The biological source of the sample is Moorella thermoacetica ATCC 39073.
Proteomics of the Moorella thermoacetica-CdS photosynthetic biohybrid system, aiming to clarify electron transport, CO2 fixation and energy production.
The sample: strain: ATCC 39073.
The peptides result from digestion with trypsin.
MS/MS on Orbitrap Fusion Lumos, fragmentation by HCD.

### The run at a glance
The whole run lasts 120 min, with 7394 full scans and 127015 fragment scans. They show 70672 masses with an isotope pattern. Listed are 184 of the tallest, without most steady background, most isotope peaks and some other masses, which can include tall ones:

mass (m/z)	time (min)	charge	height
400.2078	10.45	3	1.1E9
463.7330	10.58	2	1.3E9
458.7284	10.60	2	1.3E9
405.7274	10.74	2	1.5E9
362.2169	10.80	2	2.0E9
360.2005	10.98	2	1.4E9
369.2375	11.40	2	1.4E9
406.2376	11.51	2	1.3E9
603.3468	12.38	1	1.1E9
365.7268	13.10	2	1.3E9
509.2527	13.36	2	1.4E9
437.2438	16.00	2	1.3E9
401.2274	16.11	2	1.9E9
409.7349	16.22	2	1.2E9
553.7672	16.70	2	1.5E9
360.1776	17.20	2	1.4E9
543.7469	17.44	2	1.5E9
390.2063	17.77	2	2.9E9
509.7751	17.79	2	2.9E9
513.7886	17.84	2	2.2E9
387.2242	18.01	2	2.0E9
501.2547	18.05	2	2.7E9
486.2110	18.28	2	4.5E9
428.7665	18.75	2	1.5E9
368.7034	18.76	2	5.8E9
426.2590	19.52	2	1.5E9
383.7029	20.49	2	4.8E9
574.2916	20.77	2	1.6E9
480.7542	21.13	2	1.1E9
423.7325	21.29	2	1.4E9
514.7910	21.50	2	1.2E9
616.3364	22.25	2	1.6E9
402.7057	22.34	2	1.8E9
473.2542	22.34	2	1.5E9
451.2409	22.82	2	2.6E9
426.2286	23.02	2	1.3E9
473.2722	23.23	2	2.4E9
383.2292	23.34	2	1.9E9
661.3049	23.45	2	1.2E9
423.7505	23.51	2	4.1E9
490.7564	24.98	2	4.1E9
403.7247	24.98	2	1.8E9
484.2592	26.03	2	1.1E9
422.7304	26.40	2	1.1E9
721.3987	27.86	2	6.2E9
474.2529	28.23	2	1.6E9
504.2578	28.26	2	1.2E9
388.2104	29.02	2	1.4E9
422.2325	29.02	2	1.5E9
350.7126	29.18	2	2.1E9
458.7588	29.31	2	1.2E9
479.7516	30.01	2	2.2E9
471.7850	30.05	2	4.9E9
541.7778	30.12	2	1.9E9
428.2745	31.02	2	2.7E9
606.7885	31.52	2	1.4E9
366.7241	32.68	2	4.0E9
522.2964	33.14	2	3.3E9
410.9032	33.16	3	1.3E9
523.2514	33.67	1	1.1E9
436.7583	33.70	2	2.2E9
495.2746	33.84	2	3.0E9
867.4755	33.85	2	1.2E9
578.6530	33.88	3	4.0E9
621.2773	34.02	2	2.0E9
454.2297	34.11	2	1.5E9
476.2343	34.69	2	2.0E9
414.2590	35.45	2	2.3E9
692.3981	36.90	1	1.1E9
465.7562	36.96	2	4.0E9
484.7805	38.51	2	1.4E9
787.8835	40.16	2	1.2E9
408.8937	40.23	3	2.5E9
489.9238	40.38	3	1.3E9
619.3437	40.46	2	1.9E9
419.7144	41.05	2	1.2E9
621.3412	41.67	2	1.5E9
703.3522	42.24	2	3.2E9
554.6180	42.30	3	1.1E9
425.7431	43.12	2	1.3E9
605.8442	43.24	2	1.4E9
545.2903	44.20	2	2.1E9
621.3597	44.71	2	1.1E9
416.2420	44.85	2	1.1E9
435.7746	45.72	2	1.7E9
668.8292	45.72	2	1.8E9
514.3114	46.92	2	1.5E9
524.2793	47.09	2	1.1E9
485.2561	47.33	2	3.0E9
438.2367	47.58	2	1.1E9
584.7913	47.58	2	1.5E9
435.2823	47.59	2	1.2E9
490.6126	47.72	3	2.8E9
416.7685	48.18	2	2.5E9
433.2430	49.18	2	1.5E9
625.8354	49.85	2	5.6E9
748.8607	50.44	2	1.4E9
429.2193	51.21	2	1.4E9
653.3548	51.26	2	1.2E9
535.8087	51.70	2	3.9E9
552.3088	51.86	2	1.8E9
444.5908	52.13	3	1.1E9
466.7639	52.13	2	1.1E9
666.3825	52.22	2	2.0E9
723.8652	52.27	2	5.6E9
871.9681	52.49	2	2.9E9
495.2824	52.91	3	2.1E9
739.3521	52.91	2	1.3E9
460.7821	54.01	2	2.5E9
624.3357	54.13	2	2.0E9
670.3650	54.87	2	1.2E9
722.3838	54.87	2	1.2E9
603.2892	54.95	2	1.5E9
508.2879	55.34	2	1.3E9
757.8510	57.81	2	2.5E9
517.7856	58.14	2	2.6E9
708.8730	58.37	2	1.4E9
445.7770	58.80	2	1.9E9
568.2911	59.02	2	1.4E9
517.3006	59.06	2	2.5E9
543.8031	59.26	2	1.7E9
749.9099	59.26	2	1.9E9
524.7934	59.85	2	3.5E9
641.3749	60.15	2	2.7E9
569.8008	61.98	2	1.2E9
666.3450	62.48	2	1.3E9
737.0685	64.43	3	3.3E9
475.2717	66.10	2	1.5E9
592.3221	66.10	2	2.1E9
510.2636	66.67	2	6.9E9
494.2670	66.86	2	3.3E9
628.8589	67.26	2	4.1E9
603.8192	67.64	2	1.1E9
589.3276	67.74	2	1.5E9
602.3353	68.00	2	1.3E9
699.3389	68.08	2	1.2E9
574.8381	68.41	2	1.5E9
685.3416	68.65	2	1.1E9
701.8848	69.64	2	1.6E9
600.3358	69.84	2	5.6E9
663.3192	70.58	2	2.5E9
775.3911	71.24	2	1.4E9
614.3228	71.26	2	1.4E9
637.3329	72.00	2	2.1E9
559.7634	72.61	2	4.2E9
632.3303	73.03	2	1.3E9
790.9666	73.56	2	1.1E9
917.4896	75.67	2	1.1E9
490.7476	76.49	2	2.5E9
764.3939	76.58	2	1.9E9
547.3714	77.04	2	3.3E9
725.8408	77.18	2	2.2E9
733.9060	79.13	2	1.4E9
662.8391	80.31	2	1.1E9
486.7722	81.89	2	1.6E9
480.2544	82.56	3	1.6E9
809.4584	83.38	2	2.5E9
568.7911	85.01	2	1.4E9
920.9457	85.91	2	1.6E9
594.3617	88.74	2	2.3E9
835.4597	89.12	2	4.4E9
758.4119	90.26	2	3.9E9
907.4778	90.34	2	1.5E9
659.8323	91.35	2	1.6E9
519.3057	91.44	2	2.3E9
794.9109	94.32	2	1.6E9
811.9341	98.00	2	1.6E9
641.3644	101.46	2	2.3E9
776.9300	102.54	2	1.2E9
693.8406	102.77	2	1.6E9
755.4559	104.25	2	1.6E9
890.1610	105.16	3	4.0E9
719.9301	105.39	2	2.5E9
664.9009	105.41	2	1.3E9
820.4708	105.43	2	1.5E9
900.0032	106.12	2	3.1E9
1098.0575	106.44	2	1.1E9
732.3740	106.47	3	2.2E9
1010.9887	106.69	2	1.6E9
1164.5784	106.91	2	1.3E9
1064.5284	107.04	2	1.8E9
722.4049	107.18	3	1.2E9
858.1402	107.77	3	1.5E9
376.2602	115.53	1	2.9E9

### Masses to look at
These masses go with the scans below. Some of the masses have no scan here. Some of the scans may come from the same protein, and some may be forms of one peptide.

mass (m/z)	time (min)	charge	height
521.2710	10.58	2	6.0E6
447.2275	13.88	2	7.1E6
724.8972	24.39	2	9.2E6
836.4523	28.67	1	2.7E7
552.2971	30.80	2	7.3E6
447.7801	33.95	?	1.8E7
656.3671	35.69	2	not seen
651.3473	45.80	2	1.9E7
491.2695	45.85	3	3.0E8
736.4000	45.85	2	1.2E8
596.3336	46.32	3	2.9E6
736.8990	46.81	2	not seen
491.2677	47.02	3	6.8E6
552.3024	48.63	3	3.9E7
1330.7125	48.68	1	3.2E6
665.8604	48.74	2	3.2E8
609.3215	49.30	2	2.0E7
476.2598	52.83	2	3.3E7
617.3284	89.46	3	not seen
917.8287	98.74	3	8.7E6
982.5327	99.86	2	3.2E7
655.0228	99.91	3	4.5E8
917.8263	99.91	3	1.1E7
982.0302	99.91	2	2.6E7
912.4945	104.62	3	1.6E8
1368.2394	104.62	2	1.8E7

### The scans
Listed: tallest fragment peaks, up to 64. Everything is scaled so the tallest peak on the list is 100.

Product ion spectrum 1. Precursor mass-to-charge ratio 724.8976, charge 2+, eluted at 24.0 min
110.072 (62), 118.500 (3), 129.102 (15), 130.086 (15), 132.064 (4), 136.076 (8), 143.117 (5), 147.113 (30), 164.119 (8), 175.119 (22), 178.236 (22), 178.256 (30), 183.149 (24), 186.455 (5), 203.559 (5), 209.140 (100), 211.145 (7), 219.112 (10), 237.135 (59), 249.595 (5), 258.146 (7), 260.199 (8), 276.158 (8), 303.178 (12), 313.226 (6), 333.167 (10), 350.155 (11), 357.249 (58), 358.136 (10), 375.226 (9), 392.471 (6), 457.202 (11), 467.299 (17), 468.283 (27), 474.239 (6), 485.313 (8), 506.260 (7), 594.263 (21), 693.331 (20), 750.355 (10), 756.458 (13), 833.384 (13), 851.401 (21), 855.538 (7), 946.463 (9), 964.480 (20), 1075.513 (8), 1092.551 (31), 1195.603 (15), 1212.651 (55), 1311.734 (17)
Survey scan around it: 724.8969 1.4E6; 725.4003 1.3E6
Proposed peptide: HVNNEVGTIQPIK
Estimated confidence: secure, 99%
Also possible: none
Marked peaks: 147.113 y1; 260.199 y2; 357.249 y3; 485.313 y4; 756.458 y7; 855.538 y8; 1212.651 y11; 1311.734 y12; 237.135 b2; 594.263 b5; 693.331 b6; 750.355 b7; 851.401 b8; 964.480 b9; 1092.551 b10; 129.102 y1-H2O; 130.086 y1-NH3; 467.299 y4-H2O; 468.283 y4-NH3; 333.167 b3-H2O; 833.384 b8-H2O; 946.463 b9-H2O; 474.239 b9-NH3++; 1075.513 b10-NH3; 209.140 a2; 183.149 PI-CO internal; 211.145 PI internal; 258.146 VGT internal; 358.136 NNE internal; 457.202 VNNE internal; 110.072 immonium H

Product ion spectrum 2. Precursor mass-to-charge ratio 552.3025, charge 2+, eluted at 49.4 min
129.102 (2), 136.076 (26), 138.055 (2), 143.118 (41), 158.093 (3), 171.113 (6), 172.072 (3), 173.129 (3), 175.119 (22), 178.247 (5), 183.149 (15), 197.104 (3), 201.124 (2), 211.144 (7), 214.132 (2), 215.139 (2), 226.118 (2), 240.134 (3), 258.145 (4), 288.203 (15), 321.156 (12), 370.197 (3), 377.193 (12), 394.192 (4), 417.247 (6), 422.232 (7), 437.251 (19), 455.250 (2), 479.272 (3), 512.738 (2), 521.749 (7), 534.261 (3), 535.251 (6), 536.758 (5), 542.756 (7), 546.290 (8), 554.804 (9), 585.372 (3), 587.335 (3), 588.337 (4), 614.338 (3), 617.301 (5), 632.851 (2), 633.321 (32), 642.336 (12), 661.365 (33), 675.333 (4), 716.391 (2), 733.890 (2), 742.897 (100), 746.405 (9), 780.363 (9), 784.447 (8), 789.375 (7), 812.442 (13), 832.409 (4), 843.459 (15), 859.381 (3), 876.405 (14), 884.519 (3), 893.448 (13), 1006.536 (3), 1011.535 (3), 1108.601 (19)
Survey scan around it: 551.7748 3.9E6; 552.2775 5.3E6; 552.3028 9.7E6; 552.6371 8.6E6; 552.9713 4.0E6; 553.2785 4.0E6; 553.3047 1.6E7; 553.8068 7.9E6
Proposed peptide: PILYGGAQER
Estimated confidence: favoured, 70%
Also possible: none
Marked peaks: 175.119 y1; 617.301 y6; 780.363 y7; 893.448 y8; 1006.536 y9; 211.144 b2; 158.093 y1-NH3; 183.149 a2; 136.076 immonium Y

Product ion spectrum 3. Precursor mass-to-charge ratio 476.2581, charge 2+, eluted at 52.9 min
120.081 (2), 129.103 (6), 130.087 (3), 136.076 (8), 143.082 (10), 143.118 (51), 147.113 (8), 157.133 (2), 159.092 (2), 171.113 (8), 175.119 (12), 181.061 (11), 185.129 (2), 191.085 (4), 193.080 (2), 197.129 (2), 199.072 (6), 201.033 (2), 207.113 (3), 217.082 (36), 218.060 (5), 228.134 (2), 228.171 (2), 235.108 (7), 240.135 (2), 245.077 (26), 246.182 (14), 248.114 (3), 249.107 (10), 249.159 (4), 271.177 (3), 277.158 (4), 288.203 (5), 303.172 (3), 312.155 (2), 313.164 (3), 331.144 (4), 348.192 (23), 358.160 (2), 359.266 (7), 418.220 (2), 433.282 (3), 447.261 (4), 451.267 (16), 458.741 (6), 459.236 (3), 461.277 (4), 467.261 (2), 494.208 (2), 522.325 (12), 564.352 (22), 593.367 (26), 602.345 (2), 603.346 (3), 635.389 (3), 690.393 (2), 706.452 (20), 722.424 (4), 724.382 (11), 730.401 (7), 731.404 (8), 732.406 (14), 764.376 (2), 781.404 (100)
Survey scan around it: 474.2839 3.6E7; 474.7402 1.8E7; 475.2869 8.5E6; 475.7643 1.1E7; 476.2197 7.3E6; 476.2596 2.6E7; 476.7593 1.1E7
Proposed peptide: GIGC(cam)LYIR
Estimated confidence: secure, 99%
Also possible: none
Marked peaks: 175.119 y1; 288.203 y2; 451.267 y3; 564.352 y4; 724.382 y5; 781.404 y6; 171.113 b2; 228.134 b3; 271.177 y2-NH3; 764.376 y6-NH3; 143.118 a2; 218.060 GC(cam) internal; 331.144 IGC(cam) internal; 494.208 GC(cam)LY internal; 136.076 immonium Y
Apparently also in the isolation window: DEIAYIVK, charge 2, m/z 475.76; its peaks: 147.113 y1; 245.077 b2; 246.182 y2; 358.160 b3; 359.266 y3; 593.367 y5; 706.452 y6

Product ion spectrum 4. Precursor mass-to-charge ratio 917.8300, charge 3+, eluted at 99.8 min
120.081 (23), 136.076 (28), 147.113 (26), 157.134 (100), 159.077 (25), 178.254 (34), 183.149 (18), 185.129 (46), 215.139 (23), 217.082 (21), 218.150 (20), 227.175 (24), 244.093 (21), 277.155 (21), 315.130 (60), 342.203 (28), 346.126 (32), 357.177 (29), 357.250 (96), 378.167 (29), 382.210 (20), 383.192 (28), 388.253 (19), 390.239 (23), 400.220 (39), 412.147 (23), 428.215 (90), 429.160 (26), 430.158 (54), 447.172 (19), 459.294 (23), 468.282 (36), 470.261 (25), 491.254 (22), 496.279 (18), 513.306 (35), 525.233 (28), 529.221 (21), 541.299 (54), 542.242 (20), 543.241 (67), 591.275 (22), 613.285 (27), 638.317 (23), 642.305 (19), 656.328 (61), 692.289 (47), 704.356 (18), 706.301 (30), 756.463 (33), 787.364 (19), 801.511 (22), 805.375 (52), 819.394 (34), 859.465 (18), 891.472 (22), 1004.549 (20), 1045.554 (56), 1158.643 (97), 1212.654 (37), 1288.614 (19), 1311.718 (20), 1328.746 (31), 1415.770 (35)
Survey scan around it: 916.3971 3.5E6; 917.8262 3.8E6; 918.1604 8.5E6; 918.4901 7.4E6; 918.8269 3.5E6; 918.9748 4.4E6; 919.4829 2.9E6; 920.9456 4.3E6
Compared with scan 1, this peptide measures about 1302.69 Da heavier. Recurring here: scan 1's y1, y3, y7, y11 and y12.
Proposed peptide: AITDETILISVM(ox)HVNNEVGTIQPIK
Estimated confidence: probable, 90%
Also possible: none
Marked peaks: 147.113 y1; 357.250 y3; 756.463 y7; 1212.654 y11; 1311.718 y12; 891.472 y16++; 1004.549 y18++; 185.129 b2; 468.282 y4-NH3; 541.299 y10-NH3++; 859.465 y16-CH4SO++; 383.192 b4-H2O; 613.285 b6-H2O; 157.134 a2; 346.126 TDE internal; 400.220 GTIQ internal; 447.172 TDET internal

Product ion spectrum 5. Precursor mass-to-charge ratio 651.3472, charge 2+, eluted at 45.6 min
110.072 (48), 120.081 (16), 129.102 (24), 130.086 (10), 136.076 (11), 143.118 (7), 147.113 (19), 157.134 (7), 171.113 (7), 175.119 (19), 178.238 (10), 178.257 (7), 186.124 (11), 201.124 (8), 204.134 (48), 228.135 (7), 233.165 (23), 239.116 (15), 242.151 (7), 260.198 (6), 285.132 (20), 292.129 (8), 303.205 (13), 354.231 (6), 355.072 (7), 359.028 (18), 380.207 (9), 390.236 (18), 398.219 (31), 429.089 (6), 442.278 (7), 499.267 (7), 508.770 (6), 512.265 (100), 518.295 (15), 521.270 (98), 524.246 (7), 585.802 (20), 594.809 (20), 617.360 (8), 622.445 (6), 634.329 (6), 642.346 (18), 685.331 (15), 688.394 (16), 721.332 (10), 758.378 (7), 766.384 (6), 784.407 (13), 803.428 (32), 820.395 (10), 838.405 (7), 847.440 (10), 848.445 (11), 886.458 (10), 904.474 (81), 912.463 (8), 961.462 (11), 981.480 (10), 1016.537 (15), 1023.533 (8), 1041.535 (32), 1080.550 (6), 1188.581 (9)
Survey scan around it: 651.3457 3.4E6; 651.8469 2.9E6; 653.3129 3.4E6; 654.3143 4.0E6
Proposed peptide: IFHTDAVQSVGK
Estimated confidence: secure, 99%
Also possible: none
Marked peaks: 147.113 y1; 204.134 y2; 303.205 y3; 390.236 y4; 518.295 y5; 617.360 y6; 688.394 y7; 803.428 y8; 904.474 y9; 1041.535 y10; 521.270 y10++; 594.809 y11++; 398.219 b3; 499.267 b4; 685.331 b6; 784.407 b7; 912.463 b8; 129.102 y1-H2O; 130.086 y1-NH3; 186.124 y2-H2O; 886.458 y9-H2O; 1023.533 y10-H2O; 512.265 y10-H2O++; 585.802 y11-H2O++; 380.207 b3-H2O; 766.384 b7-H2O; 981.480 b9-H2O; 1080.550 b10-H2O; 233.165 a2; 642.346 precursor-H2O++; 143.118 AV-CO internal; 171.113 AV internal; 228.135 VQ internal; 239.116 HT internal; 285.132 FH internal; 110.072 immonium H; 120.081 immonium F

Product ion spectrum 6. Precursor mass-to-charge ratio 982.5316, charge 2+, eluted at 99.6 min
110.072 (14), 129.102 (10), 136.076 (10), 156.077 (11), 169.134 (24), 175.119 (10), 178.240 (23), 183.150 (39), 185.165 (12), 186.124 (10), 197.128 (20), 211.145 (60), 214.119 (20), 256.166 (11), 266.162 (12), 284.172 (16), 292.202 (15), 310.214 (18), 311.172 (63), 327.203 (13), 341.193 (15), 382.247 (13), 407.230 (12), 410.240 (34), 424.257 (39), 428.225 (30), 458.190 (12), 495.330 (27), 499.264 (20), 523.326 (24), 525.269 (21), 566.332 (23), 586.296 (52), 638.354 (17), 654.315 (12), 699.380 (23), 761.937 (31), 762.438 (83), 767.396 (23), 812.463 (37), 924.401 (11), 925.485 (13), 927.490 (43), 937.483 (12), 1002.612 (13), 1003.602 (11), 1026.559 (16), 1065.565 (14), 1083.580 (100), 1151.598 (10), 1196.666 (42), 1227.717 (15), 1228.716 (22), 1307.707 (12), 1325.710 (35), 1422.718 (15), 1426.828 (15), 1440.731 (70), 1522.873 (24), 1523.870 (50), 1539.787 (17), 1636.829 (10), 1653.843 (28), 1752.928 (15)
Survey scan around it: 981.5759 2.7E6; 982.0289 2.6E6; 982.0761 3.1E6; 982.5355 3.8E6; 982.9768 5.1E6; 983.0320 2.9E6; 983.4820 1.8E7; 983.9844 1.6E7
Proposed peptide: LPVNVDELGVDLLSASGHK with an M+1 precursor
Estimated confidence: secure, 99%
Also possible: none
Marked peaks: 284.172 y2; 341.193 y3; 428.225 y4; 499.264 y5; 586.296 y6; 699.380 y7; 812.463 y8; 927.490 y9; 1026.559 y10; 1083.580 y11; 1196.666 y12; 1325.710 y13; 1440.731 y14; 1653.843 y16; 1752.928 y17; 925.485 y18++; 211.145 b2; 310.214 b3; 424.257 b4; 523.326 b5; 638.354 b6; 767.396 b7; 1151.598 b11; 129.102 y1-H2O; 266.162 y2-H2O; 1065.565 y11-H2O; 1307.707 y13-H2O; 1422.718 y14-H2O; 1636.829 y16-NH3; 292.202 b3-H2O; 407.230 b4-NH3; 183.150 a2; 495.330 a5; 169.134 PV-CO internal; 186.124 VN-CO internal; 197.128 PV internal; 214.119 VN internal; 311.172 PVN internal; 410.240 PVNV internal; 458.190 NVDE internal; 525.269 PVNVD internal; 654.315 PVNVDE internal; 110.072 immonium H

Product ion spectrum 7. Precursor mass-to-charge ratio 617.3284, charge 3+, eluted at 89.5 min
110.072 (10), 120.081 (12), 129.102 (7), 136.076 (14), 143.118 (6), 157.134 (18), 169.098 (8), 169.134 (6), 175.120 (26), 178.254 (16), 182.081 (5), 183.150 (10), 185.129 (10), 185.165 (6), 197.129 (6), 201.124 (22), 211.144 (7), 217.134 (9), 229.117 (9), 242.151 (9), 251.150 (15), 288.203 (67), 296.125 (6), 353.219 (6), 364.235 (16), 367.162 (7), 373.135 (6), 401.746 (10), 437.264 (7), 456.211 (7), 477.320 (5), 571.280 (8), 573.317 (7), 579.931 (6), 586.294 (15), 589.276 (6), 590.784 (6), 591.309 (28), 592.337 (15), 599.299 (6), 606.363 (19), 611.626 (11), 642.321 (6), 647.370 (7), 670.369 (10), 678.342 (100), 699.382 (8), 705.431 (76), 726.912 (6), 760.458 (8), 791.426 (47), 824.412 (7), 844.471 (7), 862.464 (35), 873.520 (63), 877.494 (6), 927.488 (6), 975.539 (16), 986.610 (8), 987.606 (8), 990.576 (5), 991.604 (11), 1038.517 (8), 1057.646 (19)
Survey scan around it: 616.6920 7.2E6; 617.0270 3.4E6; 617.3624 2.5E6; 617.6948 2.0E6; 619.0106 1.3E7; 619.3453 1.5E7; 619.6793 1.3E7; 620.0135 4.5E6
Proposed peptide: PVNVDELGVDLLSASGHK
Estimated confidence: favoured, 70%
Also possible: none
Marked peaks: 586.294 y6; 699.382 y7; 927.488 y9; 197.129 b2; 824.412 b8; 1038.517 b10; 129.102 y1-H2O; 169.134 a2; 110.072 immonium H

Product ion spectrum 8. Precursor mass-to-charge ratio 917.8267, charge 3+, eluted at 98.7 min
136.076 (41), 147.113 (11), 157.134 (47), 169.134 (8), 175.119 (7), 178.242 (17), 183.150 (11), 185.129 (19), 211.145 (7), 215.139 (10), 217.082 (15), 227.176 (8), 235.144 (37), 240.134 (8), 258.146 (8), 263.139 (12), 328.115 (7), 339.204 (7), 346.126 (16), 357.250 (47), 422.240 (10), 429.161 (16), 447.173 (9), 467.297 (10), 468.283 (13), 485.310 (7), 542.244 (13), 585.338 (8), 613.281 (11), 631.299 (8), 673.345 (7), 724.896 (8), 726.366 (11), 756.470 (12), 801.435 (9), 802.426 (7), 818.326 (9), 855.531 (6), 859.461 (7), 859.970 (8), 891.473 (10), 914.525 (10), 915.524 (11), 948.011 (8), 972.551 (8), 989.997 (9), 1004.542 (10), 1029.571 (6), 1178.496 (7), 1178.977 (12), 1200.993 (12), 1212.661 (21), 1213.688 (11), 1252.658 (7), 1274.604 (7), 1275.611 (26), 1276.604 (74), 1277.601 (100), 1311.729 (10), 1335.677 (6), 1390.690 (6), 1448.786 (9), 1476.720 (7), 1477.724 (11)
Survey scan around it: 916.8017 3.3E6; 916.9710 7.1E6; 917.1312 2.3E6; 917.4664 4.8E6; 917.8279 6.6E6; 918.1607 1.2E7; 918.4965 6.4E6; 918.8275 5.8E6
Same precursor as scan 4. The peaks in common include scan 4's b2, y1, y3, y7, y11, y12, y16++ and y18++.
Proposed peptide: AITDETILISVM(ox)HVNNEVGTIQPIK
Estimated confidence: secure, 99%
Also possible: none
Marked peaks: 147.113 y1; 357.250 y3; 485.310 y4; 756.470 y7; 855.531 y8; 1212.661 y11; 1311.729 y12; 1448.786 y13; 724.896 y13++; 891.473 y16++; 948.011 y17++; 1004.542 y18++; 185.129 b2; 631.299 b6; 467.297 y4-H2O; 468.283 y4-NH3; 859.461 y16-CH4SO++; 972.551 y18-CH4SO++; 613.281 b6-H2O; 726.366 b7-H2O; 989.997 b18-NH3++; 157.134 a2; 240.134 VGT-H2O internal; 258.146 VGT internal; 328.115 TDE-H2O internal; 339.204 IQP internal; 346.126 TDE internal; 447.173 TDET internal; 859.970 y16-CH4SO++ iso1

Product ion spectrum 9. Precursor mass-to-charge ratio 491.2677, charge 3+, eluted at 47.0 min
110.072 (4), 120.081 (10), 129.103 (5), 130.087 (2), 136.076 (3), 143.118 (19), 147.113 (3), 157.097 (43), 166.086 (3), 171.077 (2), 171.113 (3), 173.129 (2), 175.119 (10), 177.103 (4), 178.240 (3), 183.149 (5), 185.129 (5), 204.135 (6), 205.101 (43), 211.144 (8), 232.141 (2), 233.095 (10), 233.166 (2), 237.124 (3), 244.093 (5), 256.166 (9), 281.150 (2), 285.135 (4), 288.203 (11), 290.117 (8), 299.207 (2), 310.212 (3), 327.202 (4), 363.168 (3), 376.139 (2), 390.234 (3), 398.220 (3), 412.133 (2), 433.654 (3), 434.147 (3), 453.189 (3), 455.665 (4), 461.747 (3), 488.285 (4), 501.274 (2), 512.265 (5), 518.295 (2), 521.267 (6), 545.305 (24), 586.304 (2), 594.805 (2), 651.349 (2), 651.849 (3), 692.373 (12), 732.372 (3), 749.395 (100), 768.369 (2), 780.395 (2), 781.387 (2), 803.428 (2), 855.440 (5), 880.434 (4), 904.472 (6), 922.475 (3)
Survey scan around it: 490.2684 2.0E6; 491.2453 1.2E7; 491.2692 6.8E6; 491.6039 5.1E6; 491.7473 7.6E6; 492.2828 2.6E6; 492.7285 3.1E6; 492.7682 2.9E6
Compared with scan 5, the neutral mass is about 170.10 Da heavier. Shared peaks include that scan's y1, y2, y4, y5, y8, y9, y10++ and y11++. Moved by the same mass: that scan's b6 to 855.440 (b8 here).
Proposed peptide: GIIFHTDAVQSVGK
Estimated confidence: secure, 99%
Also possible: none
Marked peaks: 147.113 y1; 204.135 y2; 390.234 y4; 518.295 y5; 803.428 y8; 904.472 y9; 521.267 y10++; 594.805 y11++; 651.349 y12++; 171.113 b2; 855.440 b8; 129.103 y1-H2O; 130.087 y1-NH3; 512.265 y10-H2O++; 143.118 a2; 110.072 immonium H; 120.081 immonium F
Apparently also in the isolation window: TMGFGAEIR, charge 2, m/z 491.24; its peaks: 175.119 y1; 233.095 b2; 288.203 y2; 290.117 b3; 488.285 y4; 545.305 y5; 692.373 y6; 749.395 y7; 880.434 y8

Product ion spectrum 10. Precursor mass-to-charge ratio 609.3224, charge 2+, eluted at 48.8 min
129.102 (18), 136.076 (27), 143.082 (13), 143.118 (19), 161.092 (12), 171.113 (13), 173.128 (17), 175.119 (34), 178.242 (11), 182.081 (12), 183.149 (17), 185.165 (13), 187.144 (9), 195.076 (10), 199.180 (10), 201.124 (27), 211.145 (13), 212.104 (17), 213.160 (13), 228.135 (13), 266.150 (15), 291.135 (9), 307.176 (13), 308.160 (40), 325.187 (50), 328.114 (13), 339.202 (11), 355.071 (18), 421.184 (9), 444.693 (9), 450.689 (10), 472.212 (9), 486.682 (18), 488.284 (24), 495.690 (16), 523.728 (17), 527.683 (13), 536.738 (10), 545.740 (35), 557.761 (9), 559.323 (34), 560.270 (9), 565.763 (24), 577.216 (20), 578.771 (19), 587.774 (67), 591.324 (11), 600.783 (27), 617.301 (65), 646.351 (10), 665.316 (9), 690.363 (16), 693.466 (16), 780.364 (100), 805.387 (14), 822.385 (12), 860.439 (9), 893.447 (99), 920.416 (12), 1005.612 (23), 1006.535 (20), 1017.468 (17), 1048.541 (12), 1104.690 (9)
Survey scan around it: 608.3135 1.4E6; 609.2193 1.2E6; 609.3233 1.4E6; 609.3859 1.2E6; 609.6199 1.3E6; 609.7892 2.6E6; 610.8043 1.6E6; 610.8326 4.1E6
Proposed peptide: NPILYGGAQER
Estimated confidence: probable, 90%
Also possible: none
Marked peaks: 175.119 y1; 617.301 y6; 780.364 y7; 893.447 y8; 1006.535 y9; 212.104 b2; 325.187 b3; 195.076 b2-NH3; 307.176 b3-H2O; 308.160 b3-NH3; 136.076 immonium Y

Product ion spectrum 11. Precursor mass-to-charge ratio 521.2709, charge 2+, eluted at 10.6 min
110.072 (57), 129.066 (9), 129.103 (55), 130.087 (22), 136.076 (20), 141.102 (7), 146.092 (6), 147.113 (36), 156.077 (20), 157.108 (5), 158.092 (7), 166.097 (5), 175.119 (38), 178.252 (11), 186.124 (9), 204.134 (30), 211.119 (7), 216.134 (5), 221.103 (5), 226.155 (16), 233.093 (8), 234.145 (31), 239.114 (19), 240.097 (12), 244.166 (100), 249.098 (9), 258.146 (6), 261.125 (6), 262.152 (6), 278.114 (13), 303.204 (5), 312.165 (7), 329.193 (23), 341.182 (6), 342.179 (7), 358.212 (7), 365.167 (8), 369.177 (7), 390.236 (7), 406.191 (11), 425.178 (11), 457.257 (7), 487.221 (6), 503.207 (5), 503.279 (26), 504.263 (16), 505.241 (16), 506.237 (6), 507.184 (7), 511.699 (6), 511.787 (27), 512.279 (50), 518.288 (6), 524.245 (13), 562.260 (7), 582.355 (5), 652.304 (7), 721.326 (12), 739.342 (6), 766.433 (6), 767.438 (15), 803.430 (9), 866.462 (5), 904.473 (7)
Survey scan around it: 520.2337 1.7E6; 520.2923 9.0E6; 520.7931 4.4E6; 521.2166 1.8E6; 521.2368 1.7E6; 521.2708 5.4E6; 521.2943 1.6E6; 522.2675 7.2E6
Compared with scan 5, this peptide measures about 260.15 Da lighter. The peaks in common include scan 5's y1, y2, y3, y4, y5, y8 and y9. Moved by the same mass: scan 5's b4 to 239.114 (b2 here), b6 to 425.178 (b4 here), b7 to 524.245 (b5 here), b8 to 652.304 (b6 here).
Proposed peptide: HTDAVQSVGK
Estimated confidence: secure, 99%
Also possible: none
Marked peaks: 147.113 y1; 204.134 y2; 303.204 y3; 390.236 y4; 518.288 y5; 803.430 y8; 904.473 y9; 239.114 b2; 425.178 b4; 524.245 b5; 652.304 b6; 739.342 b7; 129.103 y1-H2O; 130.087 y1-NH3; 186.124 y2-H2O; 221.103 b2-H2O; 506.237 b5-H2O; 721.326 b7-H2O; 211.119 a2; 110.072 immonium H

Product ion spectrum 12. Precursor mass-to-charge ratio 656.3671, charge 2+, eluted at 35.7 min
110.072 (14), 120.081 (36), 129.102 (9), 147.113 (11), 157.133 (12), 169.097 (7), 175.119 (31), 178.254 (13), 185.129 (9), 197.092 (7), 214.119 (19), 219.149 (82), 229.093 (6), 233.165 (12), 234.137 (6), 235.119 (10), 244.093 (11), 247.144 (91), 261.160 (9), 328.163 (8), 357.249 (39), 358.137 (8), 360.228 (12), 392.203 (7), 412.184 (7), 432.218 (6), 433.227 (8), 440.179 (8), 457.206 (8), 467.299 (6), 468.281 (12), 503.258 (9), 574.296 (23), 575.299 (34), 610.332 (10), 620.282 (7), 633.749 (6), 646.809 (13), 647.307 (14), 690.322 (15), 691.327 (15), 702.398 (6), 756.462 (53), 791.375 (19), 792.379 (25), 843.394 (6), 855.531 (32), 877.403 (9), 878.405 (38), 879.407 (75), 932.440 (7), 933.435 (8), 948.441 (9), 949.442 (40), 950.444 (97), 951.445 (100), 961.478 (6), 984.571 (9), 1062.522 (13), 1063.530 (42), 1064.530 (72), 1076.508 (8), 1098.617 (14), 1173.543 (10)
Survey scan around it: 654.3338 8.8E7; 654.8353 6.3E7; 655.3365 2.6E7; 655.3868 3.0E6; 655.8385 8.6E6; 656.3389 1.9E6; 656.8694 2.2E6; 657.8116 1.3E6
Relative to scan 1, this peptide measures about 137.06 Da lighter. Shared peaks include scan 1's y1, y3, y7 and y8. Shifted by that mass: scan 1's b5 to 457.206 (b4 here).
Proposed peptide: VNNEVGTIQPIK
Estimated confidence: secure, 99%
Also possible: none
Marked peaks: 147.113 y1; 357.249 y3; 756.462 y7; 855.531 y8; 984.571 y9; 1098.617 y10; 214.119 b2; 328.163 b3; 457.206 b4; 129.102 y1-H2O; 467.299 y4-H2O; 468.281 y4-NH3; 197.092 b2-NH3; 440.179 b4-NH3

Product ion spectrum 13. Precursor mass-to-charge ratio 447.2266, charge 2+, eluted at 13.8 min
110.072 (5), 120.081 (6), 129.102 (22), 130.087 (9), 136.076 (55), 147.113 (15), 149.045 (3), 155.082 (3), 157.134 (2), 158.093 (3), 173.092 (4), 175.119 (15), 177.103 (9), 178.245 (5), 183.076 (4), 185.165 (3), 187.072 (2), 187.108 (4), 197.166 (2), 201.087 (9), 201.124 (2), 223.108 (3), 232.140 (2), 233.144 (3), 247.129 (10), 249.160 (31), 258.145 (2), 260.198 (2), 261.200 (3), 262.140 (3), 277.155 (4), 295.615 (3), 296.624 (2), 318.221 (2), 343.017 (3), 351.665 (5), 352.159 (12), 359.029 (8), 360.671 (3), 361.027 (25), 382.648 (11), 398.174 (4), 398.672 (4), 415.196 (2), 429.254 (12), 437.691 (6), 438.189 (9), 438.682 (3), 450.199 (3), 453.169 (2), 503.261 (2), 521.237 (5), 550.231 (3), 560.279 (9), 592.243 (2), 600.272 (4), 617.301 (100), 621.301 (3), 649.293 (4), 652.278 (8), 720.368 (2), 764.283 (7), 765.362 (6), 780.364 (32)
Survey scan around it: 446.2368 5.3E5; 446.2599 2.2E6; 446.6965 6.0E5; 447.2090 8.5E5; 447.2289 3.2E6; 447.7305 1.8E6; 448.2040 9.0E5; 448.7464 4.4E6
Compared with scan 10, the neutral mass is about 324.19 Da lighter. Shared peaks include that scan's y1, y6 and y7.
Proposed peptide: LYGGAQER
Estimated confidence: secure, 99%
Also possible: none
Marked peaks: 175.119 y1; 503.261 y4; 560.279 y5; 617.301 y6; 780.364 y7; 277.155 b2; 158.093 y1-NH3; 415.196 y3-NH3; 600.272 y6-NH3; 249.160 a2; 136.076 immonium Y

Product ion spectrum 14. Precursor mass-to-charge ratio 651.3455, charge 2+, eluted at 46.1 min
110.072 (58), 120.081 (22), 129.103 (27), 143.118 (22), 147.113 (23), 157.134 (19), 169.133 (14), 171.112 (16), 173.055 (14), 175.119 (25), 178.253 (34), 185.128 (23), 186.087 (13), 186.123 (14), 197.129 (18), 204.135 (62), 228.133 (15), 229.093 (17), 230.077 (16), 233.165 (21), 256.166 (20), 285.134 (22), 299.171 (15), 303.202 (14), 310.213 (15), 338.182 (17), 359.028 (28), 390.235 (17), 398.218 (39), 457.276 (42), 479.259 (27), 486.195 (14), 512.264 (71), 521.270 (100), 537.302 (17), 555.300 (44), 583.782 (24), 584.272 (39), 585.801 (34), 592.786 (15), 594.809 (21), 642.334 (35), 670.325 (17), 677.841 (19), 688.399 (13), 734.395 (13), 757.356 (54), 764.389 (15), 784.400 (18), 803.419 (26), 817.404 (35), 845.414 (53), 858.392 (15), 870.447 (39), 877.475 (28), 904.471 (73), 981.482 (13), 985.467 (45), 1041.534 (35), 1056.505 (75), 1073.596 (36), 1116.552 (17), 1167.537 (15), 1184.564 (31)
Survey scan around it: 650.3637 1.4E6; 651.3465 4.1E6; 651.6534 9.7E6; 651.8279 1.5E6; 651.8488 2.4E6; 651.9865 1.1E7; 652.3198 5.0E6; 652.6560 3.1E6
The same precursor as scan 5 and at about the same time. Shared peaks include scan 5's y3, y4, y7, y8, y9, y10, y10++ and y11++.
Proposed peptide: IFHTDAVQSVGK
Estimated confidence: secure, 99%
Also possible: none
Marked peaks: 147.113 y1; 204.135 y2; 303.202 y3; 390.235 y4; 688.399 y7; 803.419 y8; 904.471 y9; 1041.534 y10; 521.270 y10++; 594.809 y11++; 398.218 b3; 784.400 b7; 129.103 y1-H2O; 186.123 y2-H2O; 512.264 y10-H2O++; 585.801 y11-H2O++; 981.482 b9-H2O; 233.165 a2; 299.171 AVQ internal; 110.072 immonium H; 120.081 immonium F

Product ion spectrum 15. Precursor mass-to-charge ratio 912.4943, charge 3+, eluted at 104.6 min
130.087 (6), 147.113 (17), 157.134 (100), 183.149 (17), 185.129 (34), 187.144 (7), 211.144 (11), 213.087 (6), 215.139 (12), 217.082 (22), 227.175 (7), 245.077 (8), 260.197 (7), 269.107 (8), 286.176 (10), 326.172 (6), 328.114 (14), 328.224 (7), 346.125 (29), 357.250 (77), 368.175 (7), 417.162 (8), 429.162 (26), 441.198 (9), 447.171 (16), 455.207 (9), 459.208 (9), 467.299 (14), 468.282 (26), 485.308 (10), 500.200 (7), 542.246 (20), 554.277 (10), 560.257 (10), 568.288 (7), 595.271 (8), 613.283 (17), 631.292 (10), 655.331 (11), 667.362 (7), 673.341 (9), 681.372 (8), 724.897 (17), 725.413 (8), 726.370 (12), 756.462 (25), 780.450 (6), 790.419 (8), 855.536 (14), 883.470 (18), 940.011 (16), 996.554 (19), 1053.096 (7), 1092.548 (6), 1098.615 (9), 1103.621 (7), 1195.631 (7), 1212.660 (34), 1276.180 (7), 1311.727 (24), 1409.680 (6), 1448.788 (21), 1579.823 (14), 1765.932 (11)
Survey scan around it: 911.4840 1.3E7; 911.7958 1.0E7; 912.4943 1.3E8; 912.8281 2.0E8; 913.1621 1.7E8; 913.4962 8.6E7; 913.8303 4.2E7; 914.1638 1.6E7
Relative to scan 8, this peptide measures about 16.00 Da lighter. The peaks in common include that scan's y3, y4, y7, y8, y11, y12, y13 and y13++. Moved by the same mass, divided by the ion's charge: that scan's y16++ to 883.470, y17++ to 940.011, y18++ to 996.554.
Proposed peptide: AITDETILISVMHVNNEVGTIQPIK
Estimated confidence: secure, 99%
Also possible: none
Marked peaks: 147.113 y1; 260.197 y2; 357.250 y3; 485.308 y4; 756.462 y7; 855.536 y8; 1098.615 y10; 1212.660 y11; 1311.727 y12; 1448.788 y13; 724.897 y13++; 1579.823 y14; 790.419 y14++; 1765.932 y16; 883.470 y16++; 940.011 y17++; 996.554 y18++; 1053.096 y19++; 1103.621 y20++; 1276.180 y23++; 185.129 b2; 286.176 b3; 631.292 b6; 130.087 y1-NH3; 467.299 y4-H2O; 468.282 y4-NH3; 1195.631 y11-NH3; 613.283 b6-H2O; 726.370 b7-H2O; 157.134 a2; 183.149 PI-CO internal; 187.144 IT-CO internal; 211.144 PI internal; 215.139 IT internal; 217.082 TD internal; 227.175 IL internal; 245.077 DE internal; 269.107 MH internal; 328.114 TDE-H2O internal; 328.224 TIL internal; 346.125 TDE internal; 368.175 VMH internal; 447.171 TDET internal; 455.207 SVMH internal; 459.208 ITDE internal

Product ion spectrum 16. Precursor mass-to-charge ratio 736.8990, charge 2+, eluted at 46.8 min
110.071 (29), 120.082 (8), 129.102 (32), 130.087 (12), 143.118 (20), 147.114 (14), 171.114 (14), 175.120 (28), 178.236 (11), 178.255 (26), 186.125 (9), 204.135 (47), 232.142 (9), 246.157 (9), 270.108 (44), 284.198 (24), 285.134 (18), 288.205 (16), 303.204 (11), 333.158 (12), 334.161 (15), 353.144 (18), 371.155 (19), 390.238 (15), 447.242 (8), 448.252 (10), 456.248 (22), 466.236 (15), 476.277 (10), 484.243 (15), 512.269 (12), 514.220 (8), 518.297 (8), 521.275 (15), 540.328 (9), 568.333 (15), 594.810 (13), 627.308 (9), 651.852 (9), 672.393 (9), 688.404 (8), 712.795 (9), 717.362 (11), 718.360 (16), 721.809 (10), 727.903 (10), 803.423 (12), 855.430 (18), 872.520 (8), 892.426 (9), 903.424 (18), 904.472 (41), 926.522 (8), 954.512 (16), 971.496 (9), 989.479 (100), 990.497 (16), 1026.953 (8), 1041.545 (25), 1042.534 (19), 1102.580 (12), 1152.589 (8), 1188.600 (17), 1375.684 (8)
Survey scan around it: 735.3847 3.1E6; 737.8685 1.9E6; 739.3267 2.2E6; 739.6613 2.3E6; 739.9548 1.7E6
Proposed peptide: GIIFHTDAVQSVGK with an M+1 precursor
Estimated confidence: secure, 99%
Also possible: none
Marked peaks: 147.114 y1; 204.135 y2; 303.204 y3; 390.238 y4; 518.297 y5; 688.404 y7; 803.423 y8; 904.472 y9; 1041.545 y10; 521.275 y10++; 1188.600 y11; 594.810 y11++; 171.114 b2; 284.198 b3; 568.333 b5; 855.430 b8; 954.512 b9; 129.102 y1-H2O; 130.087 y1-NH3; 186.125 y2-H2O; 512.269 y10-H2O++; 1152.589 b11-NH3; 143.118 a2; 926.522 a9; 727.903 precursor-NH3++; 110.071 immonium H; 120.082 immonium F

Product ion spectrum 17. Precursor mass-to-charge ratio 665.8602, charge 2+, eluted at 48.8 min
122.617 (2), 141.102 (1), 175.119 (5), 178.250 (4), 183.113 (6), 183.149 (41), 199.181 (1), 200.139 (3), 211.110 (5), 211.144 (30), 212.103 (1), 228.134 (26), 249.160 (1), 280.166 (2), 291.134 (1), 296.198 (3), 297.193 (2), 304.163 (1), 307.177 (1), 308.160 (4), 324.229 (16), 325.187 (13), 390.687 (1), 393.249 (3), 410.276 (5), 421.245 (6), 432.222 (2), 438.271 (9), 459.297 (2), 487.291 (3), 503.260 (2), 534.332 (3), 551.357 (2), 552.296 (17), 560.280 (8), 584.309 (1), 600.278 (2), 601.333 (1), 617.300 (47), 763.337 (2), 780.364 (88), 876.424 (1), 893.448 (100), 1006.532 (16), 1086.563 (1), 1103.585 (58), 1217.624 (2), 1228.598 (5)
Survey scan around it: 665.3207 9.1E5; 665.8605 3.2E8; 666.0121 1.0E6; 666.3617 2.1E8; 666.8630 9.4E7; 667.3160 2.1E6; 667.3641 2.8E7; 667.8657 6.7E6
Against scan 10, this peptide measures about 113.08 Da heavier. The peaks in common include that scan's y1, y6, y7, y8 and y9. Shifted by that mass: scan 10's b2 to 325.187 (b3 here), b3 to 438.271 (b4 here).
Proposed peptide: INPILYGGAQER
Estimated confidence: secure, 99%
Also possible: none
Marked peaks: 175.119 y1; 304.163 y2; 432.222 y3; 503.260 y4; 560.280 y5; 617.300 y6; 780.364 y7; 390.687 y7++; 893.448 y8; 1006.532 y9; 1103.585 y10; 552.296 y10++; 1217.624 y11; 228.134 b2; 325.187 b3; 438.271 b4; 551.357 b5; 600.278 y6-NH3; 763.337 y7-NH3; 876.424 y8-NH3; 1086.563 y10-NH3; 211.110 b2-NH3; 307.177 b3-H2O; 308.160 b3-NH3; 421.245 b4-NH3; 534.332 b5-NH3; 200.139 a2; 297.193 a3; 410.276 a4; 183.149 PI-CO internal; 211.144 PI internal; 212.103 NP internal; 324.229 PIL internal; 487.291 PILY internal; 601.333 PILYGG internal

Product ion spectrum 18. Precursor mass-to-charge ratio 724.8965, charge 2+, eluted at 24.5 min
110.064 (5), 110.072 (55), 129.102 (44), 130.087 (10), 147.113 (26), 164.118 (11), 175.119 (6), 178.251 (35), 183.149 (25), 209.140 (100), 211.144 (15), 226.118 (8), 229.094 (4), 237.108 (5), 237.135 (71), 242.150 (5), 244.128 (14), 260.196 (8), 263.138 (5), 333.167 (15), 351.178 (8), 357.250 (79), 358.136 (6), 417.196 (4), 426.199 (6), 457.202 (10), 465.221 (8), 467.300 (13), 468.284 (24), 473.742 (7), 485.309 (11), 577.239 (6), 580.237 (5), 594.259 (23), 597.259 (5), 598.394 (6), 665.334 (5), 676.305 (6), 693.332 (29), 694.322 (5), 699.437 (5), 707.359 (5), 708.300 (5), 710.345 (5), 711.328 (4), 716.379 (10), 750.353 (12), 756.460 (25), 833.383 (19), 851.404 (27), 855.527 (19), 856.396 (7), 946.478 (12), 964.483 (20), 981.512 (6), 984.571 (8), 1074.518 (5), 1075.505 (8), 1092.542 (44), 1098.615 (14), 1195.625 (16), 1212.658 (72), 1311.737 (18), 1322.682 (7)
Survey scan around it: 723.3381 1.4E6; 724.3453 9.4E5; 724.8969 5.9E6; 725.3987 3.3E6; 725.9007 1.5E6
Same precursor as scan 1 and at about the same time. Shared peaks include that scan's y1, y2, y3, y4, y7, y8, y11 and y12.
Proposed peptide: HVNNEVGTIQPIK
Estimated confidence: secure, 99%
Also possible: none
Marked peaks: 147.113 y1; 260.196 y2; 357.250 y3; 485.309 y4; 598.394 y5; 699.437 y6; 756.460 y7; 855.527 y8; 984.571 y9; 1098.615 y10; 1212.658 y11; 1311.737 y12; 237.135 b2; 351.178 b3; 465.221 b4; 594.259 b5; 693.332 b6; 750.353 b7; 851.404 b8; 426.199 b8++; 964.483 b9; 1092.542 b10; 129.102 y1-H2O; 130.087 y1-NH3; 467.300 y4-H2O; 468.284 y4-NH3; 1195.625 y11-NH3; 333.167 b3-H2O; 577.239 b5-NH3; 676.305 b6-NH3; 833.383 b8-H2O; 417.196 b8-H2O++; 946.478 b9-H2O; 473.742 b9-H2O++; 1075.505 b10-NH3; 209.140 a2; 665.334 a6; 716.379 precursor-NH3++; 183.149 PI-CO internal; 211.144 PI internal; 226.118 QP internal; 229.094 NN internal; 242.150 IQ internal; 358.136 NNE internal; 457.202 VNNE internal; 110.072 immonium H

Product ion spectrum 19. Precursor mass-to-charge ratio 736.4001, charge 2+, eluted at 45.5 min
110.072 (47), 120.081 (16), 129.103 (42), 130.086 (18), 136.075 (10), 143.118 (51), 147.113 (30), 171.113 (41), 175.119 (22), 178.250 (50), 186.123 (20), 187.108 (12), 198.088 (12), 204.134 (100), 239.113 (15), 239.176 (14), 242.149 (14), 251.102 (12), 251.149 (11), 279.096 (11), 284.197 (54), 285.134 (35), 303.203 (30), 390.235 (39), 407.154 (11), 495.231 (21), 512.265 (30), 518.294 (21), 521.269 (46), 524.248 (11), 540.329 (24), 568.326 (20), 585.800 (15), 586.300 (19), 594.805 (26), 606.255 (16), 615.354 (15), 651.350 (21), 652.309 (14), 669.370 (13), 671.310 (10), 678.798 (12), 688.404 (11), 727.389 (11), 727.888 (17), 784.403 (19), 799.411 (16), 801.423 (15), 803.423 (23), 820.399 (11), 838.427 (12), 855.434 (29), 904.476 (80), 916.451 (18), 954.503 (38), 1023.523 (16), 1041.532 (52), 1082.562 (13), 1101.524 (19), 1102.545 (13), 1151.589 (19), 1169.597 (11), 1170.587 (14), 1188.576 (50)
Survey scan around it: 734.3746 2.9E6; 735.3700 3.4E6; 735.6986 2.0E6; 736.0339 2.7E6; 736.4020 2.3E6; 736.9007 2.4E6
The same neutral mass as scan 9, in a different charge state, but 2 min earlier. The peaks in common include that scan's y2, y4, y5, y8, y9, y10++, y11++ and y12++.
Proposed peptide: GIIFHTDAVQSVGK
Estimated confidence: secure, 99%
Also possible: none
Marked peaks: 147.113 y1; 204.134 y2; 303.203 y3; 390.235 y4; 518.294 y5; 688.404 y7; 803.423 y8; 904.476 y9; 1041.532 y10; 521.269 y10++; 594.805 y11++; 651.350 y12++; 171.113 b2; 284.197 b3; 568.326 b5; 669.370 b6; 784.403 b7; 855.434 b8; 954.503 b9; 1082.562 b10; 1169.597 b11; 129.103 y1-H2O; 130.086 y1-NH3; 186.123 y2-H2O; 187.108 y2-NH3; 1023.523 y10-H2O; 512.265 y10-H2O++; 1170.587 y11-H2O; 585.800 y11-H2O++; 1151.589 b11-H2O; 143.118 a2; 540.329 a5; 727.389 precursor-H2O++; 727.888 precursor-NH3++; 239.113 HT internal; 285.134 FH internal; 110.072 immonium H; 120.081 immonium F; 586.300 y11-H2O++ iso1

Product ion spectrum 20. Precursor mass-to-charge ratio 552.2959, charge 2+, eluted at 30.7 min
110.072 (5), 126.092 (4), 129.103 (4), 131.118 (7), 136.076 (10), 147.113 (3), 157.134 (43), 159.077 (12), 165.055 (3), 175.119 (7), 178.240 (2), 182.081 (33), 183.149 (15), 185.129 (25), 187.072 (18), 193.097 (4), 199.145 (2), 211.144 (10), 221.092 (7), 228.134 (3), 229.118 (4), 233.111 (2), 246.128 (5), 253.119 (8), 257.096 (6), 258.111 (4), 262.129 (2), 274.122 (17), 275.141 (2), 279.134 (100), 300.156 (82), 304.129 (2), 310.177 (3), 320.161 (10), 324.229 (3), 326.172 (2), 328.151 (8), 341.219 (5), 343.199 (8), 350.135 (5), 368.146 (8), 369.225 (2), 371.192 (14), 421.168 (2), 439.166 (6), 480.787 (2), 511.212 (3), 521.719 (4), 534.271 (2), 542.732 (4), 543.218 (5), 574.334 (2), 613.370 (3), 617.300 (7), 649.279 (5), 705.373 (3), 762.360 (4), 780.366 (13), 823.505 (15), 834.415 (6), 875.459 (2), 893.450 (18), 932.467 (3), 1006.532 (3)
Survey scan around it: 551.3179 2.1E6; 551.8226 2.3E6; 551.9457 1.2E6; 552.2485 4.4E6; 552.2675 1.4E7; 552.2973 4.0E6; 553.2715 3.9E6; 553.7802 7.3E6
Compared with scan 10, this peptide measures about 114.05 Da lighter. The peaks in common include scan 10's y1, y6, y7, y8 and y9.
Proposed peptide: PILYGGAQER
Estimated confidence: favoured, 80%
Also possible: none
Marked peaks: 175.119 y1; 617.300 y6; 780.366 y7; 893.450 y8; 1006.532 y9; 211.144 b2; 324.229 b3; 762.360 y7-H2O; 183.149 a2; 136.076 immonium Y

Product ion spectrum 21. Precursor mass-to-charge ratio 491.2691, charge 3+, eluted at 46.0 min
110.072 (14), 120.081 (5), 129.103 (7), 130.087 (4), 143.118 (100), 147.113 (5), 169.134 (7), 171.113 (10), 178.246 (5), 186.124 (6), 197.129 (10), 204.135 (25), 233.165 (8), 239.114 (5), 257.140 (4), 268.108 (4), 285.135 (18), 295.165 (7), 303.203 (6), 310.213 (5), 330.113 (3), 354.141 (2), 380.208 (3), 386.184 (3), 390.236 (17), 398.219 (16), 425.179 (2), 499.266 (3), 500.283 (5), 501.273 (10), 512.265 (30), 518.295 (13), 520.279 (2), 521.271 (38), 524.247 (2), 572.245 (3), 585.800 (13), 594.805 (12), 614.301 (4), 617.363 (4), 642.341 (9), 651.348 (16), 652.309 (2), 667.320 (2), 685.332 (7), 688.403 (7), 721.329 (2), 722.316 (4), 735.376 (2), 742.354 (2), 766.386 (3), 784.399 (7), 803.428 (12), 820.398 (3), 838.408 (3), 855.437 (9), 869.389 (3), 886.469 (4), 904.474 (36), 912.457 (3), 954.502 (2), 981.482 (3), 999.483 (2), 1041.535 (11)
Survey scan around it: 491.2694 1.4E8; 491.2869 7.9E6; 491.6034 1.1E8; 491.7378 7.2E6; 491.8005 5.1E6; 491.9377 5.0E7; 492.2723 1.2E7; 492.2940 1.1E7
Same neutral mass as scan 19, in a different charge state and at about the same time. The peaks in common include that scan's y5, y7, y8, y9, y10, y10++, y11++ and y12++.
Proposed peptide: GIIFHTDAVQSVGK
Estimated confidence: secure, 99%
Also possible: none
Marked peaks: 147.113 y1; 204.135 y2; 303.203 y3; 390.236 y4; 518.295 y5; 617.363 y6; 688.403 y7; 803.428 y8; 904.474 y9; 1041.535 y10; 521.271 y10++; 594.805 y11++; 651.348 y12++; 171.113 b2; 784.399 b7; 855.437 b8; 954.502 b9; 129.103 y1-H2O; 130.087 y1-NH3; 186.124 y2-H2O; 500.283 y5-H2O; 886.469 y9-H2O; 512.265 y10-H2O++; 585.800 y11-H2O++; 642.341 y12-H2O++; 766.386 b7-H2O; 143.118 a2; 239.114 HT internal; 257.140 FH-CO internal; 285.135 FH internal; 354.141 HTD internal; 386.184 FHT internal; 398.219 IFH internal; 425.179 HTDA internal; 499.266 IFHT internal; 110.072 immonium H; 120.081 immonium F

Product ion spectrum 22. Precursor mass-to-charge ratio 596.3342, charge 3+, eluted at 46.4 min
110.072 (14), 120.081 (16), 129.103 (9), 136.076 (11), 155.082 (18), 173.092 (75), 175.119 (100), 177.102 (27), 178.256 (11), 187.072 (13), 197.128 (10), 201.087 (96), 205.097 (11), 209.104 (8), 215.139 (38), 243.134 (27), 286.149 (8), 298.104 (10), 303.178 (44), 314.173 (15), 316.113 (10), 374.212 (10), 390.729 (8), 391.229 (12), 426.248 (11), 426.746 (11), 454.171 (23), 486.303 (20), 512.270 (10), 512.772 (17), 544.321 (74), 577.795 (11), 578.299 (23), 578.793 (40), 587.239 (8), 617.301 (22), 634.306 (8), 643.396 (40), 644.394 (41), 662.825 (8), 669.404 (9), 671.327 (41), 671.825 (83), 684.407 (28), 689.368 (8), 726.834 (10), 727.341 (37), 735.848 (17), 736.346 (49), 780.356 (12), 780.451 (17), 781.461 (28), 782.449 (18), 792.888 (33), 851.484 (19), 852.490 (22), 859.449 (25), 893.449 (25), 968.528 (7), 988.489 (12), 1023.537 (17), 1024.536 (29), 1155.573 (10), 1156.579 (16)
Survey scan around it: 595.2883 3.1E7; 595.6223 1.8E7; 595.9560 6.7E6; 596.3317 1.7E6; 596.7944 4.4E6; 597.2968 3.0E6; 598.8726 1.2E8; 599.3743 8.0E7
Proposed peptide: K(ac)GTKINPILYGGAQER
Estimated confidence: outside chance, 25%
Also possible: KGTK(ac)INPILYGGAQER (outside chance, 10%)
Marked peaks, assuming the first: 175.119 y1; 617.301 y6; 780.356 y7; 893.449 y8; 684.407 b6; 781.461 b7; 391.229 b7++; 286.149 y2-H2O; 136.076 immonium Y

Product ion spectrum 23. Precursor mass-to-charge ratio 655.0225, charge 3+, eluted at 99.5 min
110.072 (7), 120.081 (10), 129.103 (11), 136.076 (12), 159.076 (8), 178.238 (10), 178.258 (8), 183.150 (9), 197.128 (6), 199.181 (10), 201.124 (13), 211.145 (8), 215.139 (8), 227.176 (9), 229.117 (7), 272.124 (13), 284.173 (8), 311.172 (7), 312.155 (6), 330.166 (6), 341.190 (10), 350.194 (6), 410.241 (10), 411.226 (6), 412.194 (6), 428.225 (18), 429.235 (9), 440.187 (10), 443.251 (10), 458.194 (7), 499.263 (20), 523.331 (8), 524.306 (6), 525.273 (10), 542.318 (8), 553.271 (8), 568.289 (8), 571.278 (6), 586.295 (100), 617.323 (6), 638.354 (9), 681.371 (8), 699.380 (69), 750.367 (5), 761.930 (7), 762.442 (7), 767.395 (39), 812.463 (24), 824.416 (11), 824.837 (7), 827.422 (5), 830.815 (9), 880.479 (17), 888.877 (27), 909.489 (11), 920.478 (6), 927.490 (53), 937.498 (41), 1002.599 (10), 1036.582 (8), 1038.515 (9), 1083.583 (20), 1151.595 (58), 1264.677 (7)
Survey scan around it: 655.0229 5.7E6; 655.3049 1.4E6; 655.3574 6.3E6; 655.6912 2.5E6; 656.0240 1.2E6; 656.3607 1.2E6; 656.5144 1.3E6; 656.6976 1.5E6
Proposed peptide: LPVNVDELGVDLLSASGHK
Estimated confidence: secure, 99%
Also possible: none
Marked peaks: 284.173 y2; 341.190 y3; 428.225 y4; 499.263 y5; 586.295 y6; 699.380 y7; 350.194 y7++; 812.463 y8; 927.490 y9; 1083.583 y11; 827.422 y16++; 211.145 b2; 523.331 b5; 638.354 b6; 767.395 b7; 880.479 b8; 937.498 b9; 1151.595 b11; 1264.677 b12; 129.103 y1-H2O; 568.289 y6-H2O; 681.371 y7-H2O; 909.489 y9-H2O; 750.367 b7-NH3; 920.478 b9-NH3; 183.150 a2; 159.076 SA internal; 197.128 PV internal; 199.181 LL-CO internal; 201.124 LS internal; 227.176 LL internal; 229.117 DL internal; 272.124 GVD internal; 311.172 PVN internal; 410.241 PVNV internal; 429.235 DLLS internal; 110.072 immonium H

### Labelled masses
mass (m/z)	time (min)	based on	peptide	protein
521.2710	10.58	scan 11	HTDAVQSVGK	iscS
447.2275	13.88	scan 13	LYGGAQER	iscS
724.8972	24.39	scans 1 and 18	HVNNEVGTIQPIK	iscS
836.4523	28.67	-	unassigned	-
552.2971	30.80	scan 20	PILYGGAQER (uncertain)	iscS, if the peptide is right
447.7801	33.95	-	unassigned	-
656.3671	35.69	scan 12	VNNEVGTIQPIK	iscS
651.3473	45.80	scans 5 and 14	IFHTDAVQSVGK	iscS
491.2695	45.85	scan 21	GIIFHTDAVQSVGK	iscS
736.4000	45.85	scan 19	GIIFHTDAVQSVGK	iscS
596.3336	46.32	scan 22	K(ac)GTKINPILYGGAQER (only a guess)	iscS, if the peptide is right
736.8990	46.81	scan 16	GIIFHTDAVQSVGK with an M+1 precursor	iscS
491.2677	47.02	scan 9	GIIFHTDAVQSVGK	iscS
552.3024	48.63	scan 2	PILYGGAQER (uncertain)	iscS, if the peptide is right
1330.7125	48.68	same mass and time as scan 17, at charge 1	INPILYGGAQER	iscS
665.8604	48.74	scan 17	INPILYGGAQER	iscS
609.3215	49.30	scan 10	NPILYGGAQER	iscS
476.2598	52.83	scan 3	GIGC(cam)LYIR	iscS
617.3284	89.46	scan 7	PVNVDELGVDLLSASGHK (uncertain)	iscS, if the peptide is right
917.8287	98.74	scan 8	AITDETILISVM(ox)HVNNEVGTIQPIK	iscS
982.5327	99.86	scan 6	LPVNVDELGVDLLSASGHK with an M+1 precursor	iscS
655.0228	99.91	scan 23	LPVNVDELGVDLLSASGHK	iscS
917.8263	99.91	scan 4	AITDETILISVM(ox)HVNNEVGTIQPIK	iscS
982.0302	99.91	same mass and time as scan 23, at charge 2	LPVNVDELGVDLLSASGHK	iscS
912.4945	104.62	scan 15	AITDETILISVMHVNNEVGTIQPIK	iscS
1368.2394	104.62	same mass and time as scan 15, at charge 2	AITDETILISVMHVNNEVGTIQPIK	iscS

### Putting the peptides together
- Scans 1, 3, 4, 5, 6, 8, 9, 10, 11, 12, 13, 14, 15, 16, 17, 18, 19, 21 and 23: 11 peptides of Cysteine desulfurase IscS (iscS, Q2RHY5). These scans cover residues 137-161, 171-203, 209-216 and 221-232 of its 392 residues. Scans 2, 7, 20 and 22 may belong here too.